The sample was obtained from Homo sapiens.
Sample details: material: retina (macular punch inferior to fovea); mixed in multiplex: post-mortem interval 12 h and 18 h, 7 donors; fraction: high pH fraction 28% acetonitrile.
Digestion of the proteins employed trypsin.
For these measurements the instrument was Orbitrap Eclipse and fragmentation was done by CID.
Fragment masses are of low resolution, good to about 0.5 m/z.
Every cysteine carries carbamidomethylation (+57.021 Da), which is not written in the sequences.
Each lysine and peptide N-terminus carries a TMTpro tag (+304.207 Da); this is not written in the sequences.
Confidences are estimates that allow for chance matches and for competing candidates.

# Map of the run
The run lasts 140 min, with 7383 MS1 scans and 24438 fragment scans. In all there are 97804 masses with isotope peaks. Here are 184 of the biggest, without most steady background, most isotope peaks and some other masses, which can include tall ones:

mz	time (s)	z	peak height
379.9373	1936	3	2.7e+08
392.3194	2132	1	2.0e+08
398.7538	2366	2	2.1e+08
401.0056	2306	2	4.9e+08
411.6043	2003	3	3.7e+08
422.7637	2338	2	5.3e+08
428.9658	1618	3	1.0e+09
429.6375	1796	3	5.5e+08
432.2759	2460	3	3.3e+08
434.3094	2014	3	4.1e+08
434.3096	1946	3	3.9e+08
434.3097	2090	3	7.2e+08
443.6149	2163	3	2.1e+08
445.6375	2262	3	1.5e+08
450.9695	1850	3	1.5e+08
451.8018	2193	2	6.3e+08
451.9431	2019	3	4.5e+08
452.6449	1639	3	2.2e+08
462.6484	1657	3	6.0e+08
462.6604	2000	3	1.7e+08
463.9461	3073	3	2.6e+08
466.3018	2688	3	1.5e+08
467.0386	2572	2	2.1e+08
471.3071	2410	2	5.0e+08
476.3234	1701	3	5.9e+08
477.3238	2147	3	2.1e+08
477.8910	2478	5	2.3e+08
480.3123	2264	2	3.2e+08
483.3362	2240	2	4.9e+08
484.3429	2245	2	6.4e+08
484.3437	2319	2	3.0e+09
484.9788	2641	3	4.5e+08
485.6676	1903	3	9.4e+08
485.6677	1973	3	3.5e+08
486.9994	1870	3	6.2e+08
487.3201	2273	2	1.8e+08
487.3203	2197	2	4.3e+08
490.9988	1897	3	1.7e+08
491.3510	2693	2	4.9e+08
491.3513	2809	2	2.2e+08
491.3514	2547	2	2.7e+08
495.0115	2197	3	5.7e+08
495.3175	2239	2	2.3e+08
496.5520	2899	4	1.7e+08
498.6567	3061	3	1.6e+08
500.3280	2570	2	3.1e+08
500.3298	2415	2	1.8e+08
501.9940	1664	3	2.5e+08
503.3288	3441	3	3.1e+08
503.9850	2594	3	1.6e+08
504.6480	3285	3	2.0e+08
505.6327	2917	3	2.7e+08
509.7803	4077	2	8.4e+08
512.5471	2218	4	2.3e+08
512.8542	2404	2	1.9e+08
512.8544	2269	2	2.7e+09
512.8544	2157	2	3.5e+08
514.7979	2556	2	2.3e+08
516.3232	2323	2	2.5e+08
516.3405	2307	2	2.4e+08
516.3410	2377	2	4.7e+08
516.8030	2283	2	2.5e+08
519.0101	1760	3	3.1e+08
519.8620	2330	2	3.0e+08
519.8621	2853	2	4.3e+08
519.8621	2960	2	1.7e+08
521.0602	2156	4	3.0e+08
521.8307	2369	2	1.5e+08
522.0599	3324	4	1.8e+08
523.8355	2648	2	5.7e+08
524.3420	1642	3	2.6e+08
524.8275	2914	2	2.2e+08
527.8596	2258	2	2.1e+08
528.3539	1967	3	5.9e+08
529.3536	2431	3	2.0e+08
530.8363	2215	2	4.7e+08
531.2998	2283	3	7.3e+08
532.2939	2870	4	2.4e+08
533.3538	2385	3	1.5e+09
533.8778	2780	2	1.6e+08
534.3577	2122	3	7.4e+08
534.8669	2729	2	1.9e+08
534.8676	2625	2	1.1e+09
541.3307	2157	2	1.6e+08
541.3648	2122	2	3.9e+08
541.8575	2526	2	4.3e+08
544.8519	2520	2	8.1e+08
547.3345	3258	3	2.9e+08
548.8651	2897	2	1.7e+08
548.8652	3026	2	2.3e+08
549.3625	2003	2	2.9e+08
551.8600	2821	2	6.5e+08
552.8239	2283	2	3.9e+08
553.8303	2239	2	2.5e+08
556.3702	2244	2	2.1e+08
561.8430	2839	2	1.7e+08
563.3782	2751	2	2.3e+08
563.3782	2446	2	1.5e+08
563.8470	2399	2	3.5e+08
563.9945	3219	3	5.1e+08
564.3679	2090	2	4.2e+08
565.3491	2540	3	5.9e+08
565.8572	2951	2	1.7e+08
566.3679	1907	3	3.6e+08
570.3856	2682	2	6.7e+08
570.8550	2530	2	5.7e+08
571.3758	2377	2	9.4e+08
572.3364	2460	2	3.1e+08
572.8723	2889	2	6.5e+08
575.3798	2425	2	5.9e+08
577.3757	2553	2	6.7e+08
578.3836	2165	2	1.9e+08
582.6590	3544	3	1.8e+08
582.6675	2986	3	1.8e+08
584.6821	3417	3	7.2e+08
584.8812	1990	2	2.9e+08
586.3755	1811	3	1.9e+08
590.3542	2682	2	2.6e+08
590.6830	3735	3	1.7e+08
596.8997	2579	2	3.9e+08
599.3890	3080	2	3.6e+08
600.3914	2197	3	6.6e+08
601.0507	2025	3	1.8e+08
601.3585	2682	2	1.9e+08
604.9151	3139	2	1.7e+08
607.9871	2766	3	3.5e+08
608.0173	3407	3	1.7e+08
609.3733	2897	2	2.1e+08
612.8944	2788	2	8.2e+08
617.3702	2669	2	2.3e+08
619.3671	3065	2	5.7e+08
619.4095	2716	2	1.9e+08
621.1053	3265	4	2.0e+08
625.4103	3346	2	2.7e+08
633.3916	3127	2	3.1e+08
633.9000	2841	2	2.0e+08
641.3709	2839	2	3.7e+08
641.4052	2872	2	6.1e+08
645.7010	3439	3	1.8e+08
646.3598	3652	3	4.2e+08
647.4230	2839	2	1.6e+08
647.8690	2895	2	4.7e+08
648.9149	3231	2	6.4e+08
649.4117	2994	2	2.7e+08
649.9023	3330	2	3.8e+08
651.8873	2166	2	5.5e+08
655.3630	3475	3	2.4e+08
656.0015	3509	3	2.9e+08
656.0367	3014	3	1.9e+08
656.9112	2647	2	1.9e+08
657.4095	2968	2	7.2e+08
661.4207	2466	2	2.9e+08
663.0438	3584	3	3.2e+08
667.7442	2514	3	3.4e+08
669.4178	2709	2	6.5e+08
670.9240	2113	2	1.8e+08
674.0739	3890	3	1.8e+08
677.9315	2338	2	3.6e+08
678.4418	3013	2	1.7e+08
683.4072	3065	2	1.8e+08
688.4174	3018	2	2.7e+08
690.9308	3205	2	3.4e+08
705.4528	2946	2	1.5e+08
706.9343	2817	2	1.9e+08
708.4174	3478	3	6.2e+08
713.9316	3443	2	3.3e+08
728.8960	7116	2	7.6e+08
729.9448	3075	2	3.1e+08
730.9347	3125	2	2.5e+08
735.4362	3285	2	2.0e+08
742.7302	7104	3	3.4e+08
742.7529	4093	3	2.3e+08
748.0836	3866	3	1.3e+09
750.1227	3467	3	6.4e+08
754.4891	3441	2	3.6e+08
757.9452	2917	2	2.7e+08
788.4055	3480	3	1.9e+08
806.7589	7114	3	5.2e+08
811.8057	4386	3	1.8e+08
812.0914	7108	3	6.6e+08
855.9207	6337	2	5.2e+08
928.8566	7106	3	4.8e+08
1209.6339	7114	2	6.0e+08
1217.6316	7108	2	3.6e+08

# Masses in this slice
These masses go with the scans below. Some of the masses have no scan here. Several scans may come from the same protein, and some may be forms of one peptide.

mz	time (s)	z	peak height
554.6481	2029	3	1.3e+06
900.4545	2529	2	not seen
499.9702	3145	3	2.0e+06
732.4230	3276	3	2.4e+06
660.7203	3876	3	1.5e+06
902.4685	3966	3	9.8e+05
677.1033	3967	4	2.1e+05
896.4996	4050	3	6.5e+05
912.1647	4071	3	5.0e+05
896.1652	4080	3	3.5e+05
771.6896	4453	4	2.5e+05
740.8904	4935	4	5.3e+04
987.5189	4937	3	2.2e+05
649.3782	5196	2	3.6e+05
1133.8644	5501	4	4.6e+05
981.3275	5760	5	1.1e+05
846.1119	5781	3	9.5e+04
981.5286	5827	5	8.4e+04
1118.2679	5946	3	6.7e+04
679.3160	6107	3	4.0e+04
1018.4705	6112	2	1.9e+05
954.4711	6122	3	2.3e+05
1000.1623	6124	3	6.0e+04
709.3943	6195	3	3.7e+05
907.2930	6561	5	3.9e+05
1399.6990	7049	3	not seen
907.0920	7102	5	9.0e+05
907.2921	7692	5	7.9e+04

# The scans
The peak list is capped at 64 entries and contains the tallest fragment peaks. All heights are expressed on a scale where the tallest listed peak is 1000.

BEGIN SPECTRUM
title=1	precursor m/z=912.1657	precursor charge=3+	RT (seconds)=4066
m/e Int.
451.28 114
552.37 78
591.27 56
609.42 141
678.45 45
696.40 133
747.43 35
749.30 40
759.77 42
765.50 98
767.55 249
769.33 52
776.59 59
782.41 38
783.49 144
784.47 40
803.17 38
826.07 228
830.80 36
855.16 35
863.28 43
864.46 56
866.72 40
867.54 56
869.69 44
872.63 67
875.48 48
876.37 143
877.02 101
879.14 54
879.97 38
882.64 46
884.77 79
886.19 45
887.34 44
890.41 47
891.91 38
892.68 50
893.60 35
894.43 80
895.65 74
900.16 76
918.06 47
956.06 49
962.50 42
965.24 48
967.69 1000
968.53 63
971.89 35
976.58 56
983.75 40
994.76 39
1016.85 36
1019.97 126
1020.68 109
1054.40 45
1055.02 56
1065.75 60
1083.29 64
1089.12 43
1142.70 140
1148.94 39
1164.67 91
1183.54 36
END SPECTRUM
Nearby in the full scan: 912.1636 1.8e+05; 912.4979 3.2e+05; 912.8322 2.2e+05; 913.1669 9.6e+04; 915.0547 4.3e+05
Annotation: y1 451.28, y2 552.37, y3 609.42, y4 696.40, y5 783.49, b8 1164.67, b13^2+ 826.07, b14^2+ 876.37, b16^2+ 976.58, b17^2+ 1019.97, b20^2+ 1142.70, y5-H2O 765.50, b12-H2O^2+ 767.55, b16-H2O^2+ 967.69, y5 M+1 784.47
Candidate: SMVSENVIQSTAVTTVSSGTK (0.99)
Source protein: Aminoacyl tRNA synthase complex-interacting multifunctional protein 1 (AIMP1, Q12904)

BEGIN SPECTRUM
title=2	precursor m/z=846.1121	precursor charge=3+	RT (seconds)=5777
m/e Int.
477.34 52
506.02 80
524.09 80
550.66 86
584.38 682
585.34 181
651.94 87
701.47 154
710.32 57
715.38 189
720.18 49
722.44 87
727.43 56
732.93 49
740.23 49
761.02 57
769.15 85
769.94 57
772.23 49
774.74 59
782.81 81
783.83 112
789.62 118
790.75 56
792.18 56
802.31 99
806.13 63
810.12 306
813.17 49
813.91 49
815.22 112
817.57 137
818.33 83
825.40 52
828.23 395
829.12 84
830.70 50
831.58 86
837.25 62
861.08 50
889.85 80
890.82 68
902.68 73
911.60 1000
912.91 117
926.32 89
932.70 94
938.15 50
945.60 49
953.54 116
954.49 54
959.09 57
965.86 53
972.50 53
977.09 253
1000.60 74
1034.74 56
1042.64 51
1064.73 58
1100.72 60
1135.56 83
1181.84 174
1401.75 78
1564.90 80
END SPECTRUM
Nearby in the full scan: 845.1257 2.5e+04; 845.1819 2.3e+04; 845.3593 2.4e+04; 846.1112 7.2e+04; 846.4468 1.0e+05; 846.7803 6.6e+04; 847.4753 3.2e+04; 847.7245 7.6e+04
Annotation: y5 584.38, y6 715.38, y8 972.50, y9 1135.56, b4 727.43, b6 953.54, b7 1100.72, b9^2+ 651.94, b10 1401.75, b10^2+ 701.47, b11 1564.90, b11^2+ 782.81, b13^2+ 911.60, b14^2+ 977.09, b18^2+ 1181.84, b13-H2O^2+ 902.68, y13-NH3^2+ or y13-H2O^2+ 783.83
Candidate: PNPNLLFSDVYQEMPAQLR (0.90)
Source protein: 2-oxoisovalerate dehydrogenase subunit alpha, mitochondrial (BCKDHA, P12694)

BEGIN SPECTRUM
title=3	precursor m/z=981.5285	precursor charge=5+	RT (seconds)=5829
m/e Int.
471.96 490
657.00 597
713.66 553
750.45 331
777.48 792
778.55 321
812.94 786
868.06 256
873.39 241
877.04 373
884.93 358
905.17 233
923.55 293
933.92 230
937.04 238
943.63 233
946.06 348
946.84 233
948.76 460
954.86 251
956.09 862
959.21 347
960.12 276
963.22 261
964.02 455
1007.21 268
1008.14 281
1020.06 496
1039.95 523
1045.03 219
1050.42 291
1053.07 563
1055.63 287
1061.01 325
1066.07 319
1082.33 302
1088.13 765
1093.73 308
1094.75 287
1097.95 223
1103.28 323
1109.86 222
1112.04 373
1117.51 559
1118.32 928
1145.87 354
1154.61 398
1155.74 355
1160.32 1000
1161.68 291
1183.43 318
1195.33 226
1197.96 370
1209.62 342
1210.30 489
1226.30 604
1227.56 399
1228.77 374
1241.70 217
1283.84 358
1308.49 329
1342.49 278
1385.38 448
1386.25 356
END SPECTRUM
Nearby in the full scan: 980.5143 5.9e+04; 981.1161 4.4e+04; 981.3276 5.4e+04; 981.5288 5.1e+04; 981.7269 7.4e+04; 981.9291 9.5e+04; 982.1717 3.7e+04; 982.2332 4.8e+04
Annotation: y26^3+ 1093.73, y27^3+ 1117.51, y29^3+ 1197.96, b5^2+ 471.96, b6 1055.63, b7 1183.43, b8^2+ 657.00, b9^2+ 713.66, b10^2+ 777.48, b11^2+ 812.94, b12^2+ 877.04, b13^2+ 933.92, b17^2+ 1195.33
Candidate: LHEEEIQELQAQIQEQ(deam)HVQIDVDVSKPDLTAALRDVR isolated at M+1 (0.20); LHEEEIQELQAQIQ(deam)EQHVQIDVDVSKPDLTAALRDVR isolated at M+1 (0.20); LHEEEIQELQAQIQEQHVQ(deam)IDVDVSKPDLTAALRDVR isolated at M+1 (0.15); LHEEEIQELQAQ(deam)IQEQHVQIDVDVSKPDLTAALRDVR isolated at M+1 (0.15)
Source protein: Vimentin (VIM, P08670), if the peptide is right

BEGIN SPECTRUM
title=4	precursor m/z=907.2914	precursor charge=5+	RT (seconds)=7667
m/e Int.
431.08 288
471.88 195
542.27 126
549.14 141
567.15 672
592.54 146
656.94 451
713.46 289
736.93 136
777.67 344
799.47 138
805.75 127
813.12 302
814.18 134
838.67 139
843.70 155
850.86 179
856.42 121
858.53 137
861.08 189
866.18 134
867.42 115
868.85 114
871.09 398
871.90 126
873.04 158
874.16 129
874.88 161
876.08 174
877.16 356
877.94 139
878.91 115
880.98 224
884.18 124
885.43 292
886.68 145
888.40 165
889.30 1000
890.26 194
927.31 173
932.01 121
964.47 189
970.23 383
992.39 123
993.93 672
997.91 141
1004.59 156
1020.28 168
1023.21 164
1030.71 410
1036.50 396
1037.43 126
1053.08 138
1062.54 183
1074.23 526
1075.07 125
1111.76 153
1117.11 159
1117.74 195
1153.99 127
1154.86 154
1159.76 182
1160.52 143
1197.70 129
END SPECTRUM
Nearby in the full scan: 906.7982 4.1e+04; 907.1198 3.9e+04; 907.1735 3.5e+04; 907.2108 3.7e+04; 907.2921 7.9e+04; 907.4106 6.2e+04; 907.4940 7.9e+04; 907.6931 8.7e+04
Annotation: y8 856.42, y16^2+ 1023.21, y23^3+ 970.23, y24^3+ 993.93, y25^3+ 1036.50, y26^3+ 1074.23, b5^2+ 471.88, b7^2+ 592.54, b8^2+ 656.94, b9^2+ 713.46, b10^2+ 777.67, b11^2+ 813.12, b12^2+ 877.16
Candidate: LHEEEIQELQAQIQEQHVQIDVDVSKPDLTAALR isolated at M+1 (0.60); LHEEEIQELQAQIQ(deam)EQHVQIDVDVSKPDLTAALR (0.10); LHEEEIQELQAQ(deam)IQEQHVQIDVDVSKPDLTAALR (0.10); LHEEEIQELQ(deam)AQIQEQHVQIDVDVSKPDLTAALR (0.05)
Source protein: Vimentin (VIM, P08670)

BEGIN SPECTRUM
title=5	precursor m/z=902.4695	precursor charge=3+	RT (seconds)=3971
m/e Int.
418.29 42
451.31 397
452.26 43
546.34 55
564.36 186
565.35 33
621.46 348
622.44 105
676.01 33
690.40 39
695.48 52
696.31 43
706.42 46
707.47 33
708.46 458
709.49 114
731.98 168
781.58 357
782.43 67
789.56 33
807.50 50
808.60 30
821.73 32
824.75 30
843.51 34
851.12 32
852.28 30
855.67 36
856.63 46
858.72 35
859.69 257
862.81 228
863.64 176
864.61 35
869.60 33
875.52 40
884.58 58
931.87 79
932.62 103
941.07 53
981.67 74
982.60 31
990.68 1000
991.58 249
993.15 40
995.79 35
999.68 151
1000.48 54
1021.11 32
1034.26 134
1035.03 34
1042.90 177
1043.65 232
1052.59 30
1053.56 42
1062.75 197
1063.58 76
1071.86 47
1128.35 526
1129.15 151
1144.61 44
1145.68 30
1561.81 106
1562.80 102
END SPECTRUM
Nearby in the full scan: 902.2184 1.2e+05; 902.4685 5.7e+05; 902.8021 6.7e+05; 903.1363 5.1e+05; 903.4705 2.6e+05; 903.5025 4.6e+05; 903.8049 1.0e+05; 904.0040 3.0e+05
Annotation: y1 451.31, y2 564.36, y3 621.46, y4 708.46, y5 807.50, y7 981.67, b1 418.29, b2 546.34, b3 706.42, b10^2+ 731.98, b11 1561.81, b11^2+ 781.58, b12^2+ 862.81, b15^2+ 999.68, b16^2+ 1042.90, b18^2+ 1128.35, y4-H2O 690.40, y5-H2O 789.56, b14-H2O^2+ 941.07, b15-H2O^2+ 990.68, b16-H2O^2+ 1034.26, b17-H2O^2+ 1062.75, y1 M+1 452.26, y2 M+1 565.35, y4 M+1 709.49, y5 M+1 808.60, y7 M+1 982.60, b11 M+1 1562.80
Candidate: IQCPNQGCEAVYSSVSGLK (0.99)
Source protein: Zinc finger protein 512 (ZNF512, Q96ME7)

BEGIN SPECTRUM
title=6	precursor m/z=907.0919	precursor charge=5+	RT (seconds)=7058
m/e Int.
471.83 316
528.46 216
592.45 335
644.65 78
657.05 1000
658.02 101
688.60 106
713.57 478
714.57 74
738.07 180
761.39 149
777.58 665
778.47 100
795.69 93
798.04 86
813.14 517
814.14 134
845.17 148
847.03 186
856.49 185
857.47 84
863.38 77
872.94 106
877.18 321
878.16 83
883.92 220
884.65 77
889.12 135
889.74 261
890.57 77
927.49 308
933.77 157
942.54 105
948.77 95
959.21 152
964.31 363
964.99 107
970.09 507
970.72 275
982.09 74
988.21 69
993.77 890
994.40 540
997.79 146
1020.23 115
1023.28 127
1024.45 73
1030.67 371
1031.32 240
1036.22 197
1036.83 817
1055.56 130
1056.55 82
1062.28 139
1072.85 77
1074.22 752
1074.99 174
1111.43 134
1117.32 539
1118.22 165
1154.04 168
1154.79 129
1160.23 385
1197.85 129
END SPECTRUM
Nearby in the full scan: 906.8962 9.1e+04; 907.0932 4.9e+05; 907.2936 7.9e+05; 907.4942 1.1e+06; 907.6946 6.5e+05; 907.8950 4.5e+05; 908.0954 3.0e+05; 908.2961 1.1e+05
Annotation: y8 856.49, y10^2+ 688.60, y11^2+ 738.07, y12^2+ 795.69, y13^2+ 845.17, y15^2+ 959.21, y16^2+ 1023.28, y17^2+ 1072.85, y18^3+ 761.39, y20^3+ 847.03, y21^3+ 889.74, y22^3+ 927.49, y23^3+ 970.09, y24^3+ 993.77, y26^3+ 1074.22, b5 942.54, b5^2+ 471.83, b6 1055.56, b6^2+ 528.46, b7^2+ 592.45, b8^2+ 657.05, b9^2+ 713.57, b10^2+ 777.58, b11^2+ 813.14, b12^2+ 877.18, b13^2+ 933.77, b14^2+ 997.79, b15^2+ 1062.28, b21^3+ 948.77, y8 M+1 857.47, b6 M+1 1056.55
Candidate: LHEEEIQELQAQIQEQHVQIDVDVSKPDLTAALR (0.99)
Source protein: Vimentin (VIM, P08670)

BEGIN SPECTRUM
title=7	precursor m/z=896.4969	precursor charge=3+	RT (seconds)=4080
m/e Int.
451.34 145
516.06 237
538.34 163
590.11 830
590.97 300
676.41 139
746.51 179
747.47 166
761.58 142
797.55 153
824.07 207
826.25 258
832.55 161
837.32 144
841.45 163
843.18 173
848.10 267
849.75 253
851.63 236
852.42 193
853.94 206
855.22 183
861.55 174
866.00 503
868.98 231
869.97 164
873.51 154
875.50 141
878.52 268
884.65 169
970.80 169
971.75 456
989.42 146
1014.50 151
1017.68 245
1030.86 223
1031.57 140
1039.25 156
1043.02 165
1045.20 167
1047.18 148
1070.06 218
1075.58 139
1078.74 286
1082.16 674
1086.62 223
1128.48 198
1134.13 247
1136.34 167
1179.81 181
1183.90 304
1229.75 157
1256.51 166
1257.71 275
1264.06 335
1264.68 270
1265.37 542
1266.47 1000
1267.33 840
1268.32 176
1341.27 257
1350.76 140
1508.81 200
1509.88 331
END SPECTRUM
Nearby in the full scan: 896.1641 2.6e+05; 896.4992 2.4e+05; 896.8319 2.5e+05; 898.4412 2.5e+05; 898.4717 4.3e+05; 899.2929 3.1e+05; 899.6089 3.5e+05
Annotation: y7 1179.81, y9^2+ 676.41, y15^2+ 1014.50, y17^2+ 1078.74, y18^2+ 1128.48, b5 761.58, b7 989.42, b12 1508.81, b17^2+ 1183.90, a6 832.55
Candidate: QVGATVEFTVGDKPVN(deam)NFR (0.40); QVGATVEFTVGDKPVNN(deam)FR (0.40); QVGATVEFTVGDKPVNNFR isolated at M+1 (0.05)
Source protein: Protein unc-119 homolog A (UNC119, Q13432)

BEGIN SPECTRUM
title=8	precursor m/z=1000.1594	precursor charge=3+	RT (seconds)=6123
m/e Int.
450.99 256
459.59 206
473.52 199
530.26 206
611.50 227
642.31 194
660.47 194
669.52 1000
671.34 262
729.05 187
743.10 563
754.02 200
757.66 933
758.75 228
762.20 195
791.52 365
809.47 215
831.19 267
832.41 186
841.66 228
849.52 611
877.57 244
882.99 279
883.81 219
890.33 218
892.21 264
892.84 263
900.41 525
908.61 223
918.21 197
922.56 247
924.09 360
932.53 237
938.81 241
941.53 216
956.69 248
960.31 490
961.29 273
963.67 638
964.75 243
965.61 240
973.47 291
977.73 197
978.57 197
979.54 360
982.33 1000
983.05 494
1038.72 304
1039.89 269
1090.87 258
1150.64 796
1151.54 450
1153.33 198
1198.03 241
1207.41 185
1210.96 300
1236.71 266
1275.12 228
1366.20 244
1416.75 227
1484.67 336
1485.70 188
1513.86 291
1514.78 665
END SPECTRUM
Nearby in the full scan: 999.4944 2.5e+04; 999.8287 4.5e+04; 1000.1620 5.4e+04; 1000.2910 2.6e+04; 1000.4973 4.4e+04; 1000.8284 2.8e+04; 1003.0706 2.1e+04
Annotation: y11^2+ 660.47, y12 1416.75, y13 1513.86, y13^2+ 757.66, b4 809.47, b8^2+ 669.52, b9 1484.67, b9^2+ 743.10, b10^2+ 791.52, y8-NH3 973.47, b6^2+ or y4-H2O 530.26, y14^2+ or b11-H2O^2+ 831.19, b9 M+1 1485.70
Candidate: NTCEHIYDFPPLSEELISEMIR isolated at M+1 (0.35)
Source protein: Protein unc-119 homolog A (UNC119, Q13432), if the peptide is right

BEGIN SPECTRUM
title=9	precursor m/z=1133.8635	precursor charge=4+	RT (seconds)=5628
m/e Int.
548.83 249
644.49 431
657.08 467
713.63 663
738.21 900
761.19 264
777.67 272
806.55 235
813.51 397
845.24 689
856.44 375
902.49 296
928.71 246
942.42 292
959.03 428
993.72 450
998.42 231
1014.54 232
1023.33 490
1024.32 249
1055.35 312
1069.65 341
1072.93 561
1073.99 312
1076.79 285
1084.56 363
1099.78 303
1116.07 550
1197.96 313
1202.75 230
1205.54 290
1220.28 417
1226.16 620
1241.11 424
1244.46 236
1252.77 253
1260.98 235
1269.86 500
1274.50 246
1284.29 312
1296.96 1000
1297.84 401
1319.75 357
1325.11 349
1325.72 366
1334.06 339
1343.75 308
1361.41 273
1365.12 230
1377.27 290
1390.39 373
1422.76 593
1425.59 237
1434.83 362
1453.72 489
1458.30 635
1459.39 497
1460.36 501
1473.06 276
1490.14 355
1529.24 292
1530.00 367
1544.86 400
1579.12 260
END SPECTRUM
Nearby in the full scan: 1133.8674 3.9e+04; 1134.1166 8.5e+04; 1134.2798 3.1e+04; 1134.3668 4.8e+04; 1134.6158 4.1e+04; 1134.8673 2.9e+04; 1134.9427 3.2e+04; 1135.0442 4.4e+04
Annotation: y6 644.49, y8 856.44, y11^2+ 738.21, y13^2+ 845.24, y14^2+ 902.49, y16^2+ 1023.33, y17^2+ 1072.93, y18^3+ 761.19, y19^2+ 1205.54, y20^2+ 1269.86, y21^2+ 1334.06, y22^2+ 1390.39, y24^2+ 1490.14, y24^3+ 993.72, b4 813.51, b5 942.42, b8^2+ 657.08, b9 1425.59, b9^2+ 713.63, b10^2+ 777.67, b18^2+ 1244.46, b20^2+ 1365.12, b23^2+ 1529.24, b24^2+ 1579.12, b26^3+ 1226.16, b28^3+ 1296.96, y20-H2O^2+ 1260.98
Candidate: LHEEEIQELQAQIQEQHVQIDVDVSKPDLTAALR isolated at M+1 (0.40); LHEEEIQELQAQIQ(deam)EQHVQIDVDVSKPDLTAALR (0.10); LHEEEIQELQAQIQEQHVQ(deam)IDVDVSKPDLTAALR (0.10); LHEEEIQELQAQ(deam)IQEQHVQIDVDVSKPDLTAALR (0.10)
Source protein: Vimentin (VIM, P08670), if the peptide is right

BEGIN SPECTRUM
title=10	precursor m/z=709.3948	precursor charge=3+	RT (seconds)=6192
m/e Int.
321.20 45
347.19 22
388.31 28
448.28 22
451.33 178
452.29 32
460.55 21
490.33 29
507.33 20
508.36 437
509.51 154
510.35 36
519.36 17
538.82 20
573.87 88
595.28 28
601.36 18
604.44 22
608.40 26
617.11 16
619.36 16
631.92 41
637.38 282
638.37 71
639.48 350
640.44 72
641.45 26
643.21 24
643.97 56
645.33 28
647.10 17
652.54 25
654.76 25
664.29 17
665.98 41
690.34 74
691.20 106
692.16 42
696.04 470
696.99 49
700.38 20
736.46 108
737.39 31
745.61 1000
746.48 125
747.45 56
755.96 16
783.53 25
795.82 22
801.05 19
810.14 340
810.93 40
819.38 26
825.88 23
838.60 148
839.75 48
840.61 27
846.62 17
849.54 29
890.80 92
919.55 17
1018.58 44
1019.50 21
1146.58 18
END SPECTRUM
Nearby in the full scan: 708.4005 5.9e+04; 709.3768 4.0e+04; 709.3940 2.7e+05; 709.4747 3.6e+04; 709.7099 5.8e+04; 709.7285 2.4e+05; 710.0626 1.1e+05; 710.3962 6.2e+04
Annotation: y1 451.33, y2 508.36, y3 637.38, y4 736.46, y5 849.54, y8^2+ 604.44, b7 1018.58, b8 1146.58, b8^2+ 573.87, b9^2+ 639.48, b10^2+ 696.04, b11^2+ 745.61, b12^2+ 810.14, b13^2+ 838.60, y2-H2O 490.33, y1 M+1 452.29, y2 M+1 509.51, y3 M+1 638.37, y4 M+1 737.39, b7 M+1 1019.50
Candidate: GDLEEAVQMLVEGK (0.99)
Source protein: CUE domain-containing protein 2 (CUEDC2, Q9H467)

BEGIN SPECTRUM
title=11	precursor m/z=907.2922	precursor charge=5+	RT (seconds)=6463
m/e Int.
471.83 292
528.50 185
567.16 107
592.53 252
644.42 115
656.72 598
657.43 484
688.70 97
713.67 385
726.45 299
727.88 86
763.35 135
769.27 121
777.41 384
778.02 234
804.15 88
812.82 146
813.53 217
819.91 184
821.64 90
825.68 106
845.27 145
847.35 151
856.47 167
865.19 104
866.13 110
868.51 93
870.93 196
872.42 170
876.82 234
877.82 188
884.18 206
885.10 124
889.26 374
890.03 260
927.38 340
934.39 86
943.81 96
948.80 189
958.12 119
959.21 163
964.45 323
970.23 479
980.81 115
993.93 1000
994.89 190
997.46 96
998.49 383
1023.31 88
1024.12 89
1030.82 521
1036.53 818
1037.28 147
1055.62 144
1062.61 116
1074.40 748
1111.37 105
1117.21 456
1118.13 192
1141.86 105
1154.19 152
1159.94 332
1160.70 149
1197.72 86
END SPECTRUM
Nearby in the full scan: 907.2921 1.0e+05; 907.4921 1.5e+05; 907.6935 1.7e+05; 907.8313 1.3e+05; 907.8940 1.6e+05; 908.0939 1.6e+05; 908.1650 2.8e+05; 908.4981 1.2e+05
Annotation: y6 644.42, y8 856.47, y15^2+ 959.21, y16^2+ 1023.31, y22^3+ 927.38, y23^3+ 970.23, y24^3+ 993.93, y25^3+ 1036.53, y27^3+ 1117.21, y28^3+ 1159.94, b4 813.53, b5^2+ 471.83, b6 1055.62, b6^2+ 528.50, b7^2+ 592.53, b9^2+ 713.67, b10^2+ 777.41
Candidate: LHEEEIQELQAQIQEQHVQIDVDVSKPDLTAALR isolated at M+1 (0.85)
Source protein: Vimentin (VIM, P08670)

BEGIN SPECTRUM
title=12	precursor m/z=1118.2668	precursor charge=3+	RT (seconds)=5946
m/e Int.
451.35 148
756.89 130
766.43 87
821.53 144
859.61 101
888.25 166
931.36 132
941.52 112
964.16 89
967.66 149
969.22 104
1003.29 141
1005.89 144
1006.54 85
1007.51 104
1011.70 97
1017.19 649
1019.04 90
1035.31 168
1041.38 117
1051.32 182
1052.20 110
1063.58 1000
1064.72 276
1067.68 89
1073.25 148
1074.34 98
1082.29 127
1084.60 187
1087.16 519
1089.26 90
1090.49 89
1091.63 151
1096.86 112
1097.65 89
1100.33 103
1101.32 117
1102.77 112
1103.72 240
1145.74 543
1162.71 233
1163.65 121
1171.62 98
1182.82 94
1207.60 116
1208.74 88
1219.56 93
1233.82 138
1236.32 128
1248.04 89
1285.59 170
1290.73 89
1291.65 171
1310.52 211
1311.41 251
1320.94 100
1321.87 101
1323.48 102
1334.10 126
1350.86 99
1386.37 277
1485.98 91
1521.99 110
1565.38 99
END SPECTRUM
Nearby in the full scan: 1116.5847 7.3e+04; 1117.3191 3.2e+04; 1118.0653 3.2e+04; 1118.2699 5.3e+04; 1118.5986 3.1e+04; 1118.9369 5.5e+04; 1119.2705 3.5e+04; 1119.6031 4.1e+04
Annotation: y1 451.35, y4 766.43, y7 1063.58, y8 1162.71, y9 1233.82, y10 1320.94, b11^2+ 756.89, b12^2+ 821.53, b14^2+ 967.66, b15^2+ 1017.19, b18^2+ 1145.74, b22^2+ 1350.86, b23^2+ 1386.37, b17-H2O^2+ 1087.16, y7 M+1 1064.72, y8 M+1 1163.65, y10 M+1 1321.87
Candidate: VDIDDHTDLAIEYEVSAVPTVLAMK (0.99)
Source protein: Thioredoxin, mitochondrial (TXN2, Q99757)

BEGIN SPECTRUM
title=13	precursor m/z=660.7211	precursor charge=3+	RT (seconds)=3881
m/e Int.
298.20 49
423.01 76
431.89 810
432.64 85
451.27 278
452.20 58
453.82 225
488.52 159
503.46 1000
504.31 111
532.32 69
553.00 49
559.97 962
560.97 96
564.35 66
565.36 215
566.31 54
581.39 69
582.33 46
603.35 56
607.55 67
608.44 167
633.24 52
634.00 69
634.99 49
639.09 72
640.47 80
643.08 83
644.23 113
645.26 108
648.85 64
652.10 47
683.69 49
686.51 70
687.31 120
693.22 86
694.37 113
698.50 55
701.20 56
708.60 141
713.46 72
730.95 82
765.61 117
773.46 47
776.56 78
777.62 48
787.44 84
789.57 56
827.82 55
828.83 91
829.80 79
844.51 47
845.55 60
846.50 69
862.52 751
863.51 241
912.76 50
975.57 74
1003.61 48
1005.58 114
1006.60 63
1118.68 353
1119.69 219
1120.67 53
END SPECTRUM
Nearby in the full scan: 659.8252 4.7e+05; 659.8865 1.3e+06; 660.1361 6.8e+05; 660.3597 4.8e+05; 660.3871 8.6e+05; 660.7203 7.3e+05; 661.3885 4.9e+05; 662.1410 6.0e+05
Annotation: y1 451.27, y2 565.36, y3 694.37, y5 862.52, y5^2+ 431.89, y6 975.57, y6^2+ 488.52, b3 532.32, b6^2+ 453.82, b7 1005.58, b7^2+ 503.46, b8 1118.68, b8^2+ 559.97, b9^2+ 608.44, b10^2+ 644.23, b11^2+ 708.60, y5-H2O 844.51, y5-NH3 845.55, b12^2+ or y11-H2O^2+ 765.61, y1 M+1 452.20, y2 M+1 566.31, y5 M+1 863.51, b7 M+1 1006.60, b8 M+1 1119.69
Candidate: AGVTCIVLPAENK (0.99)
Source protein: Lon protease homolog, mitochondrial (LONP1, P36776)

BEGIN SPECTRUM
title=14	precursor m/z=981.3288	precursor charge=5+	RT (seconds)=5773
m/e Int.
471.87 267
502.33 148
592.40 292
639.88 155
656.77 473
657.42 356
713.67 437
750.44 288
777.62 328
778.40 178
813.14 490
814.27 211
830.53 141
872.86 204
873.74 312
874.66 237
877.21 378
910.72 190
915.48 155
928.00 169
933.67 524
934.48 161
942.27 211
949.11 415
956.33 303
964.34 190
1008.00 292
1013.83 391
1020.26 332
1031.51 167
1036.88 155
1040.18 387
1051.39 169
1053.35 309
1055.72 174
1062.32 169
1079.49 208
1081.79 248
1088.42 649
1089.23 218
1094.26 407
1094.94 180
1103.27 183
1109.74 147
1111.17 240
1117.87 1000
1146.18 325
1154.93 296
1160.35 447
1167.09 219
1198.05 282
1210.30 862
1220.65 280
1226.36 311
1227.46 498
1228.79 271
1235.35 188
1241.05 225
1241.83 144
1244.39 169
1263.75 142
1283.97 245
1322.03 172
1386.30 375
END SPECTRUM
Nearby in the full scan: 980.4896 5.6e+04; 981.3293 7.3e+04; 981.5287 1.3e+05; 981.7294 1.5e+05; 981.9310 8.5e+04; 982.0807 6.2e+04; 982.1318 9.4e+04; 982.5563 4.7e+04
Annotation: nothing assigned
Candidate: no peptide assigned

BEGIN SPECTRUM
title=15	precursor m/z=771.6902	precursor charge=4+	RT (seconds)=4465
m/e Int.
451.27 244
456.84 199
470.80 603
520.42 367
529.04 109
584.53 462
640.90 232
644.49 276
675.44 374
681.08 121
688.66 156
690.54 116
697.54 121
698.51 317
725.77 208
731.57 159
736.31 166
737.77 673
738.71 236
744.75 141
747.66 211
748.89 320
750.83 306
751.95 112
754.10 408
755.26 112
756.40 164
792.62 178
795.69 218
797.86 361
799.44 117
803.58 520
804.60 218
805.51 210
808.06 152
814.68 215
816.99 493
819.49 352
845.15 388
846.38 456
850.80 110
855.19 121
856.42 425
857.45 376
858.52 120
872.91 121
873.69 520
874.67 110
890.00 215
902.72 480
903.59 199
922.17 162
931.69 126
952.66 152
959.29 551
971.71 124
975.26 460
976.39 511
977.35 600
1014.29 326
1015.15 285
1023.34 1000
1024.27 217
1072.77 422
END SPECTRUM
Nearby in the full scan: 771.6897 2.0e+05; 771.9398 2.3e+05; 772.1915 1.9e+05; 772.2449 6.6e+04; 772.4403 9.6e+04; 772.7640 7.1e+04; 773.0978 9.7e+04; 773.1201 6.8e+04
Compared with scan 6, this peptide measures about 1447.69 Da lighter. Shared peaks include scan 6's y8, y10^2+, y12^2+, y13^2+, y15^2+, y16^2+ and y17^2+.
Annotation: y6 644.49, y8 856.42, y10^2+ 688.66, y12^2+ 795.69, y13^2+ 845.15, y14^2+ 902.72, y15^2+ 959.29, y16^2+ 1023.34, y17^2+ 1072.77, b3 675.44, b4 803.58, b5^2+ 470.80, b6^2+ 520.42, b7^2+ 584.53, b8^2+ 640.90, b9^2+ 698.51, b12^2+ 855.19, b4 M+1 804.60
Candidate: IQEQHVQIDVDVSKPDLTAALR (0.99)
Source protein: Vimentin (VIM, P08670)

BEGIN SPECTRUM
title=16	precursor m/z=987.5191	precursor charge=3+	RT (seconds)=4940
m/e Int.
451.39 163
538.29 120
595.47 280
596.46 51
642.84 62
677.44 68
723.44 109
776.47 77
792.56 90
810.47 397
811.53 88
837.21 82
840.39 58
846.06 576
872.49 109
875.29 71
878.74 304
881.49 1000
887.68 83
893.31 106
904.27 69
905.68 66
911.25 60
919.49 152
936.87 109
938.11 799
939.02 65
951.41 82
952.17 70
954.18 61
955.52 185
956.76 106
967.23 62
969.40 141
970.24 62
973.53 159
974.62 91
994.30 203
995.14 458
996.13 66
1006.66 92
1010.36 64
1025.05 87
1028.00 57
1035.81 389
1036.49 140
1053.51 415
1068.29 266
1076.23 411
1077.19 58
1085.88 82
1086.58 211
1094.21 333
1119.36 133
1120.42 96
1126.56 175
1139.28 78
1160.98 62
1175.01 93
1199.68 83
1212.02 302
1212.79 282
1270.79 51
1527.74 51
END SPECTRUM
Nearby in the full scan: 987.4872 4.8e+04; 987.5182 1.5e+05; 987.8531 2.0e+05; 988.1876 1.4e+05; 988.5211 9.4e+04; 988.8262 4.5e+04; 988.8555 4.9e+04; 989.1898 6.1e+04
Annotation: y1 451.39, y2 538.29, y3 595.47, y4 723.44, y5 810.47, y6 973.53, y7 1086.58, y8 1199.68, y9 1270.79, b4 677.44, b5 776.47, b6 905.68, b7 1006.66, b11 1527.74, b12^2+ 846.06, b13^2+ 881.49, b14^2+ 938.11, b16^2+ 1076.23, b19^2+ 1212.02, y5-H2O 792.56, y6-H2O 955.52, b12-H2O^2+ 837.21, b13-H2O^2+ 872.49, y3 M+1 596.46, y5 M+1 811.53, y6 M+1 974.62
Candidate: SVSVVETDYDQYALLYSQGSK (0.99)
Source protein: Prostaglandin-H2 D-isomerase (PTGDS, P41222)

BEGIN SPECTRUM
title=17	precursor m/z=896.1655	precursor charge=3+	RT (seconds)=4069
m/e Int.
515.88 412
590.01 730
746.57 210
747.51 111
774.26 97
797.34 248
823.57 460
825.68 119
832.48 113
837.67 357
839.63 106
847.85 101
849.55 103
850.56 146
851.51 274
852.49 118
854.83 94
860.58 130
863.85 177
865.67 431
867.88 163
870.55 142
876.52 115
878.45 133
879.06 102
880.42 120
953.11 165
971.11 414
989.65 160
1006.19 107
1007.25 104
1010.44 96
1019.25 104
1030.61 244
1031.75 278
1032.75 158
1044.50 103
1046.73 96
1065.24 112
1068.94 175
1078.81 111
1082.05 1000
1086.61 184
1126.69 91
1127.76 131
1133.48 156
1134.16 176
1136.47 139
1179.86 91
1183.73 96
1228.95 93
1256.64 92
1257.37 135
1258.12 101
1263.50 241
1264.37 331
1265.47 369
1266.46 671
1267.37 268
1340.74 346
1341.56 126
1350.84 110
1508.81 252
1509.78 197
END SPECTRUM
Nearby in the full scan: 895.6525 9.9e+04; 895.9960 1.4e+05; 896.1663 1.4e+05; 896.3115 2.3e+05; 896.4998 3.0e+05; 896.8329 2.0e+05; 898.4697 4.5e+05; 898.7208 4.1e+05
Annotation: y7^2+ 590.01, y9 1350.84, y12^2+ 849.55, y18^2+ 1127.76, b6 860.58, b7 989.65, b8 1136.47, b12 1508.81, b13^2+ 971.11, b18^2+ 1256.64, b12 M+1 1509.78
Candidate: QVGATVEFTVGDKPVNNFR (0.99)
Source protein: Protein unc-119 homolog A (UNC119, Q13432)

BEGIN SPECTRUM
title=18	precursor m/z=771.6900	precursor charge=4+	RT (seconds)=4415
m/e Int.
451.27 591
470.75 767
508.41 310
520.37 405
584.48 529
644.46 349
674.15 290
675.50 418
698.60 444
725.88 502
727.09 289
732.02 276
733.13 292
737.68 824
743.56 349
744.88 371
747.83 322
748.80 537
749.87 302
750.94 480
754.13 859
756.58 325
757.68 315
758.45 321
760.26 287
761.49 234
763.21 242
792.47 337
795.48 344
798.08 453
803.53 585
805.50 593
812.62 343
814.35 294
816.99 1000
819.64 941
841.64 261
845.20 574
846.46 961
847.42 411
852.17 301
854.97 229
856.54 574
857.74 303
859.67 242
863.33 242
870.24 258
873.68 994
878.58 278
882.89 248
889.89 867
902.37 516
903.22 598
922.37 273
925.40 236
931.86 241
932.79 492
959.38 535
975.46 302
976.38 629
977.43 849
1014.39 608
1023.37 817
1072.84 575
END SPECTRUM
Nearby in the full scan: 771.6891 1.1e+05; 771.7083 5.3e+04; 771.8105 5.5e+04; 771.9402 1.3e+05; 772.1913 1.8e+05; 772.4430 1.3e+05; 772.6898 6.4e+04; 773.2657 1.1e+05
The same precursor as scan 15. The peaks in common include scan 15's y6, y8, y12^2+, y13^2+, y14^2+, y15^2+, y16^2+ and y17^2+.
Annotation: y6 644.46, y8 856.54, y12^2+ 795.48, y13^2+ 845.20, y14^2+ 902.37, y15^2+ 959.38, y16^2+ 1023.37, y17^2+ 1072.84, b3 675.50, b4 803.53, b7^2+ 584.48, b9^2+ 698.60, b11^2+ 805.50, b12^2+ 854.97, b16^3+ 814.35, b5-H2O 922.37, y8 M+1 857.74
Candidate: IQEQHVQIDVDVSKPDLTAALR (0.99)
Source protein: Vimentin (VIM, P08670)

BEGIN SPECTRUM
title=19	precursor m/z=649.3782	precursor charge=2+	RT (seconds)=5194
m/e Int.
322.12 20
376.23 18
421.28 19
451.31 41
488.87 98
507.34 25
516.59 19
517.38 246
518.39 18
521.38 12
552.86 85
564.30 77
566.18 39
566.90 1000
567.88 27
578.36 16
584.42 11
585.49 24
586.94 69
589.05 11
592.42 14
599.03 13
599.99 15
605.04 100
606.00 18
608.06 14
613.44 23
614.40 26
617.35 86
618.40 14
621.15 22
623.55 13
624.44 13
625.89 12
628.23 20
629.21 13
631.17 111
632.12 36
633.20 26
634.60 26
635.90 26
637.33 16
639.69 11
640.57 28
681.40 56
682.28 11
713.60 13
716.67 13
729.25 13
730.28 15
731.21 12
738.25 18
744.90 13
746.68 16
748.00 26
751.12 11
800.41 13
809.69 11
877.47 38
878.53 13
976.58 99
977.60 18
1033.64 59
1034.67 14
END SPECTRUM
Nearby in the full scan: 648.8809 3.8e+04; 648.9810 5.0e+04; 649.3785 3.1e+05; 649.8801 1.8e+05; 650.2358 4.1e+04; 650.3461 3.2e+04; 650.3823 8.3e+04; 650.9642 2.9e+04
Annotation: y6 681.40, b3 617.35, b5 877.47, b6 976.58, b7 1033.64, y5-H2O 566.18, p-H2O^2+ 640.57, b3 M+1 618.40, y6 M+1 682.28, b5 M+1 878.53, b6 M+1 977.60, b7 M+1 1034.67
Candidate: LAQPYVGVF (0.90)
Source protein: Lon protease homolog, mitochondrial (LONP1, P36776)

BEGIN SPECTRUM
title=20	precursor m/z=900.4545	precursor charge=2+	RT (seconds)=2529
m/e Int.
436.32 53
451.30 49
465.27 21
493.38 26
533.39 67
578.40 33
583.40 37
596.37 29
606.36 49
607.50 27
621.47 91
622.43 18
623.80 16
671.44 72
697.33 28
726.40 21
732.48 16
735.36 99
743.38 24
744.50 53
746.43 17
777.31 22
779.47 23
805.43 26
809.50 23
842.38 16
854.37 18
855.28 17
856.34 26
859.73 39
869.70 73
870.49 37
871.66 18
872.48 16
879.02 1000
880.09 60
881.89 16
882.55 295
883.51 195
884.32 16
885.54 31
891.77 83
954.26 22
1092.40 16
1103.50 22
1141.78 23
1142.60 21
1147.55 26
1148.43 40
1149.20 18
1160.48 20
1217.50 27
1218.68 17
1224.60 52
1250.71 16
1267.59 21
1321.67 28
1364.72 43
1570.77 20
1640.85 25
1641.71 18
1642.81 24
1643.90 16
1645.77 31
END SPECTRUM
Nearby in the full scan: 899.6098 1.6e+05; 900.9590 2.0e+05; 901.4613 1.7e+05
Annotation: y5 533.39, y11 1103.50, y13 1217.50, b2 583.40, b4 697.33, b10 1267.59, b10-NH3 1250.71, p-H2O^2+ 891.77, y13 M+1 1218.68
Candidate: MFGGPGTASR(cit)PSSSR (0.35)
Source protein: Vimentin (VIM, P08670), if the peptide is right

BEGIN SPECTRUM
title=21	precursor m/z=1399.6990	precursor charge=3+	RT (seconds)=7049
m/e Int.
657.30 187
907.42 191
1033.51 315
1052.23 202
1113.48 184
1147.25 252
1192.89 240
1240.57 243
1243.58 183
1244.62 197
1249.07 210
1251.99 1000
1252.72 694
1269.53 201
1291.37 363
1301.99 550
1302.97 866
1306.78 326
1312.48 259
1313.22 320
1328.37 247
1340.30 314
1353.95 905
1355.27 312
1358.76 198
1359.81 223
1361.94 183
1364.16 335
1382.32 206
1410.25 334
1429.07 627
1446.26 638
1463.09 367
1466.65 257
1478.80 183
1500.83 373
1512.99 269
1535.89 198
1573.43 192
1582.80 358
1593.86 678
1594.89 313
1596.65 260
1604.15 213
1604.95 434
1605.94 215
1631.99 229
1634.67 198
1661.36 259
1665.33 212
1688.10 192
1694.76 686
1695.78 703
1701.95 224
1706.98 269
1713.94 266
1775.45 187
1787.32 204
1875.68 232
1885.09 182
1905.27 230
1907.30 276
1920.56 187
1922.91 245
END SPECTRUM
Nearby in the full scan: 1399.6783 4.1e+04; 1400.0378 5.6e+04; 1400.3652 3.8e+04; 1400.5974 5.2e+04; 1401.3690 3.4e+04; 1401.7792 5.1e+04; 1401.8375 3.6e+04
Annotation: y12 1478.80, y18^2+ 1033.51, y21^2+ 1147.25, y23^2+ 1251.99, y24^2+ 1302.97, y27^2+ 1446.26, y30^2+ 1604.95, y31^2+ 1661.36, b9 1306.78, b12 1593.86, b13 1694.76, b15 1905.27, b33^2+ 1875.68, b21-H2O^2+ 1192.89, b34-H2O^2+ 1922.91, b12 M+1 1594.89, b13 M+1 1695.78
Candidate: VDDEILGFISEATPLGGIQAASTESCN(deam)QQLDLALCR (0.20); VDDEILGFISEATPLGGIQAASTESCNQQLDLALCR isolated at M+1 (0.10); VDDEILGFISEATPLGGIQAASTESCNQQ(deam)LDLALCR (0.05); VDDEILGFISEATPLGGIQAASTESCNQ(deam)QLDLALCR (0.05)
Source protein: Lamina-associated polypeptide 2, isoform alpha (TMPO, P42166), if the peptide is right

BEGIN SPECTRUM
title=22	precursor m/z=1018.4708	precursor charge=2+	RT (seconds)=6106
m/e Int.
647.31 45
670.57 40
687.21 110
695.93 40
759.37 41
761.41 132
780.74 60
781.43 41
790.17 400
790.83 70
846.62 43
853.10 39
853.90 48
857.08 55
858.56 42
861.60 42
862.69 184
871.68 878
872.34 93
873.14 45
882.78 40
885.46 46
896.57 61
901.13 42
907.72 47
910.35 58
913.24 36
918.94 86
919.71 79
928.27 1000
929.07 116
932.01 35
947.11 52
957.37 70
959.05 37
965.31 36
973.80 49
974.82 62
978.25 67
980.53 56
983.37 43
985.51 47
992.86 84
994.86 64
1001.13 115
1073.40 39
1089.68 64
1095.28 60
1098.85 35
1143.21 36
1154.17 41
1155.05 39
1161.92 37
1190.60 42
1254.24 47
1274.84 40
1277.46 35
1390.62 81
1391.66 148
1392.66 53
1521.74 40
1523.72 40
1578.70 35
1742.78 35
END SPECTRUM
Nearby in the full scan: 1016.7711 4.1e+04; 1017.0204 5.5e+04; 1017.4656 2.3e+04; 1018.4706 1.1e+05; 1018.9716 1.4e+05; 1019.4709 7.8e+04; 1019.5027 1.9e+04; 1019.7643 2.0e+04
Annotation: y6 759.37, b7 1089.68, b8 1190.60, b9 1277.46, b10 1390.62, b11 1521.74, b12 1578.70
Candidate: ESCSSSFTSIMGYLY (0.90)
Source protein: Zinc finger protein 512 (ZNF512, Q96ME7)

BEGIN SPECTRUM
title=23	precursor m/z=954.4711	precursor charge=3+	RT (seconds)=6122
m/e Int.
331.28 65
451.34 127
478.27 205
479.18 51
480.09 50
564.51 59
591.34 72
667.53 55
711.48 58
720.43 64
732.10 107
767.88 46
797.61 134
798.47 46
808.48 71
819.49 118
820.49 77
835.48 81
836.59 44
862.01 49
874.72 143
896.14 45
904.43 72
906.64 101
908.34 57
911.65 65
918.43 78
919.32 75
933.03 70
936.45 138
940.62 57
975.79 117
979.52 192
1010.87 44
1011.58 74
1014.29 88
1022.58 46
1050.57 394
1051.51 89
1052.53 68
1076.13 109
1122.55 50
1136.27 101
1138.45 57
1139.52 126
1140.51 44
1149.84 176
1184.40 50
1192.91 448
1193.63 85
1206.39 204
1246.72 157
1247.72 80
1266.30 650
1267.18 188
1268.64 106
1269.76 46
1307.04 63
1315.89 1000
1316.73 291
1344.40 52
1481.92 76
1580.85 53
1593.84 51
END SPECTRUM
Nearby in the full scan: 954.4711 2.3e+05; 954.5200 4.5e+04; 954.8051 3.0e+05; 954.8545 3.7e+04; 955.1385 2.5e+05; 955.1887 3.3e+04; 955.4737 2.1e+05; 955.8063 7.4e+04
Annotation: y3 331.28, y4 478.27, y5 591.34, y7 835.48, y10 1139.52, y11 1268.64, y14^2+ 808.48, y16^2+ 906.64, b5 819.49, b7 1050.57, b9 1246.72, b12 1593.84, b12^2+ 797.61, b13^2+ 862.01, b16^2+ 1014.29, b18^2+ 1136.27, b19^2+ 1192.91, b20^2+ 1266.30, b21^2+ 1315.89, b22^2+ 1344.40, y8-H2O 904.43, y10-NH3 1122.55, b11-H2O^2+ 732.10, y9 or b6 979.52, y4 M+1 479.18, b5 M+1 820.49, y7 M+1 836.59, b7 M+1 1051.51, y10 M+1 1140.51, b9 M+1 1247.72, y11 M+1 1269.76
Candidate: ALCAVCAPVSFLECGSDELFVGR (0.99)
Source protein: LanC-like protein 3 (LANCL3, Q6ZV70)

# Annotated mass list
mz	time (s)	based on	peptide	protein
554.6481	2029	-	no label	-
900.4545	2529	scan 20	MFGGPGTASR(cit)PSSSR (only a guess)	VIM, if the peptide is right
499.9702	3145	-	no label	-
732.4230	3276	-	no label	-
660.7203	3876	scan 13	AGVTCIVLPAENK	LONP1
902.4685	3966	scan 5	IQCPNQGCEAVYSSVSGLK	ZNF512
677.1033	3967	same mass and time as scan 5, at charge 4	IQCPNQGCEAVYSSVSGLK	ZNF512
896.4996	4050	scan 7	QVGATVEFTVGDKPVN(deam)NFR (modification uncertain)	UNC119
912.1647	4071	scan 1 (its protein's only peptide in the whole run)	SMVSENVIQSTAVTTVSSGTK	AIMP1 (rests on one peptide)
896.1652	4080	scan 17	QVGATVEFTVGDKPVNNFR	UNC119
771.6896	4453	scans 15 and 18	IQEQHVQIDVDVSKPDLTAALR	VIM
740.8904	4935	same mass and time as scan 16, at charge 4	SVSVVETDYDQYALLYSQGSK	PTGDS
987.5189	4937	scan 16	SVSVVETDYDQYALLYSQGSK	PTGDS
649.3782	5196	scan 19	LAQPYVGVF	LONP1
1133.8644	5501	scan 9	LHEEEIQELQAQIQEQHVQIDVDVSKPDLTAALR isolated at M+1 (only a guess)	VIM, if the peptide is right
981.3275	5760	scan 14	no label	-
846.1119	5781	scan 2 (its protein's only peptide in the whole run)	PNPNLLFSDVYQEMPAQLR	BCKDHA (rests on one peptide)
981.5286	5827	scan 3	LHEEEIQELQAQIQEQ(deam)HVQIDVDVSKPDLTAALRDVR isolated at M+1 (only a guess)	VIM, if the peptide is right
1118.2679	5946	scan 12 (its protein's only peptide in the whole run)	VDIDDHTDLAIEYEVSAVPTVLAMK	TXN2 (rests on one peptide)
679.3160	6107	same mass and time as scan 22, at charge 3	ESCSSSFTSIMGYLY	ZNF512
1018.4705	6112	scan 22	ESCSSSFTSIMGYLY	ZNF512
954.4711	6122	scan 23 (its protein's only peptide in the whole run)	ALCAVCAPVSFLECGSDELFVGR	LANCL3 (rests on one peptide)
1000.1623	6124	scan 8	NTCEHIYDFPPLSEELISEMIR isolated at M+1 (only a guess)	UNC119, if the peptide is right
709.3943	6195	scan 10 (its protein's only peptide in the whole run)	GDLEEAVQMLVEGK	CUEDC2 (rests on one peptide)
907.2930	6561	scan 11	LHEEEIQELQAQIQEQHVQIDVDVSKPDLTAALR isolated at M+1	VIM
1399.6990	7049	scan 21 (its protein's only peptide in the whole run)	VDDEILGFISEATPLGGIQAASTESCN(deam)QQLDLALCR (only a guess)	TMPO, if the peptide is right (rests on one peptide)
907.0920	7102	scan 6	LHEEEIQELQAQIQEQHVQIDVDVSKPDLTAALR	VIM
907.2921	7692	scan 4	LHEEEIQELQAQIQEQHVQIDVDVSKPDLTAALR isolated at M+1 (modification uncertain)	VIM

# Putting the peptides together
- Scans 4, 6, 11, 15 and 18: 2 peptides of Vimentin (VIM, P08670). These scans cover residues 237-270 of its 466 residues. Scans 3, 9 and 20 may belong here too.
- Scans 5 and 22: 2 peptides of Zinc finger protein 512 (ZNF512, Q96ME7). These scans cover residues 256-270 and 406-424 of its 567 residues.
- Scans 13 and 19: 2 peptides of Lon protease homolog, mitochondrial (LONP1, P36776). These scans cover residues 159-167 and 905-917 of its 959 residues.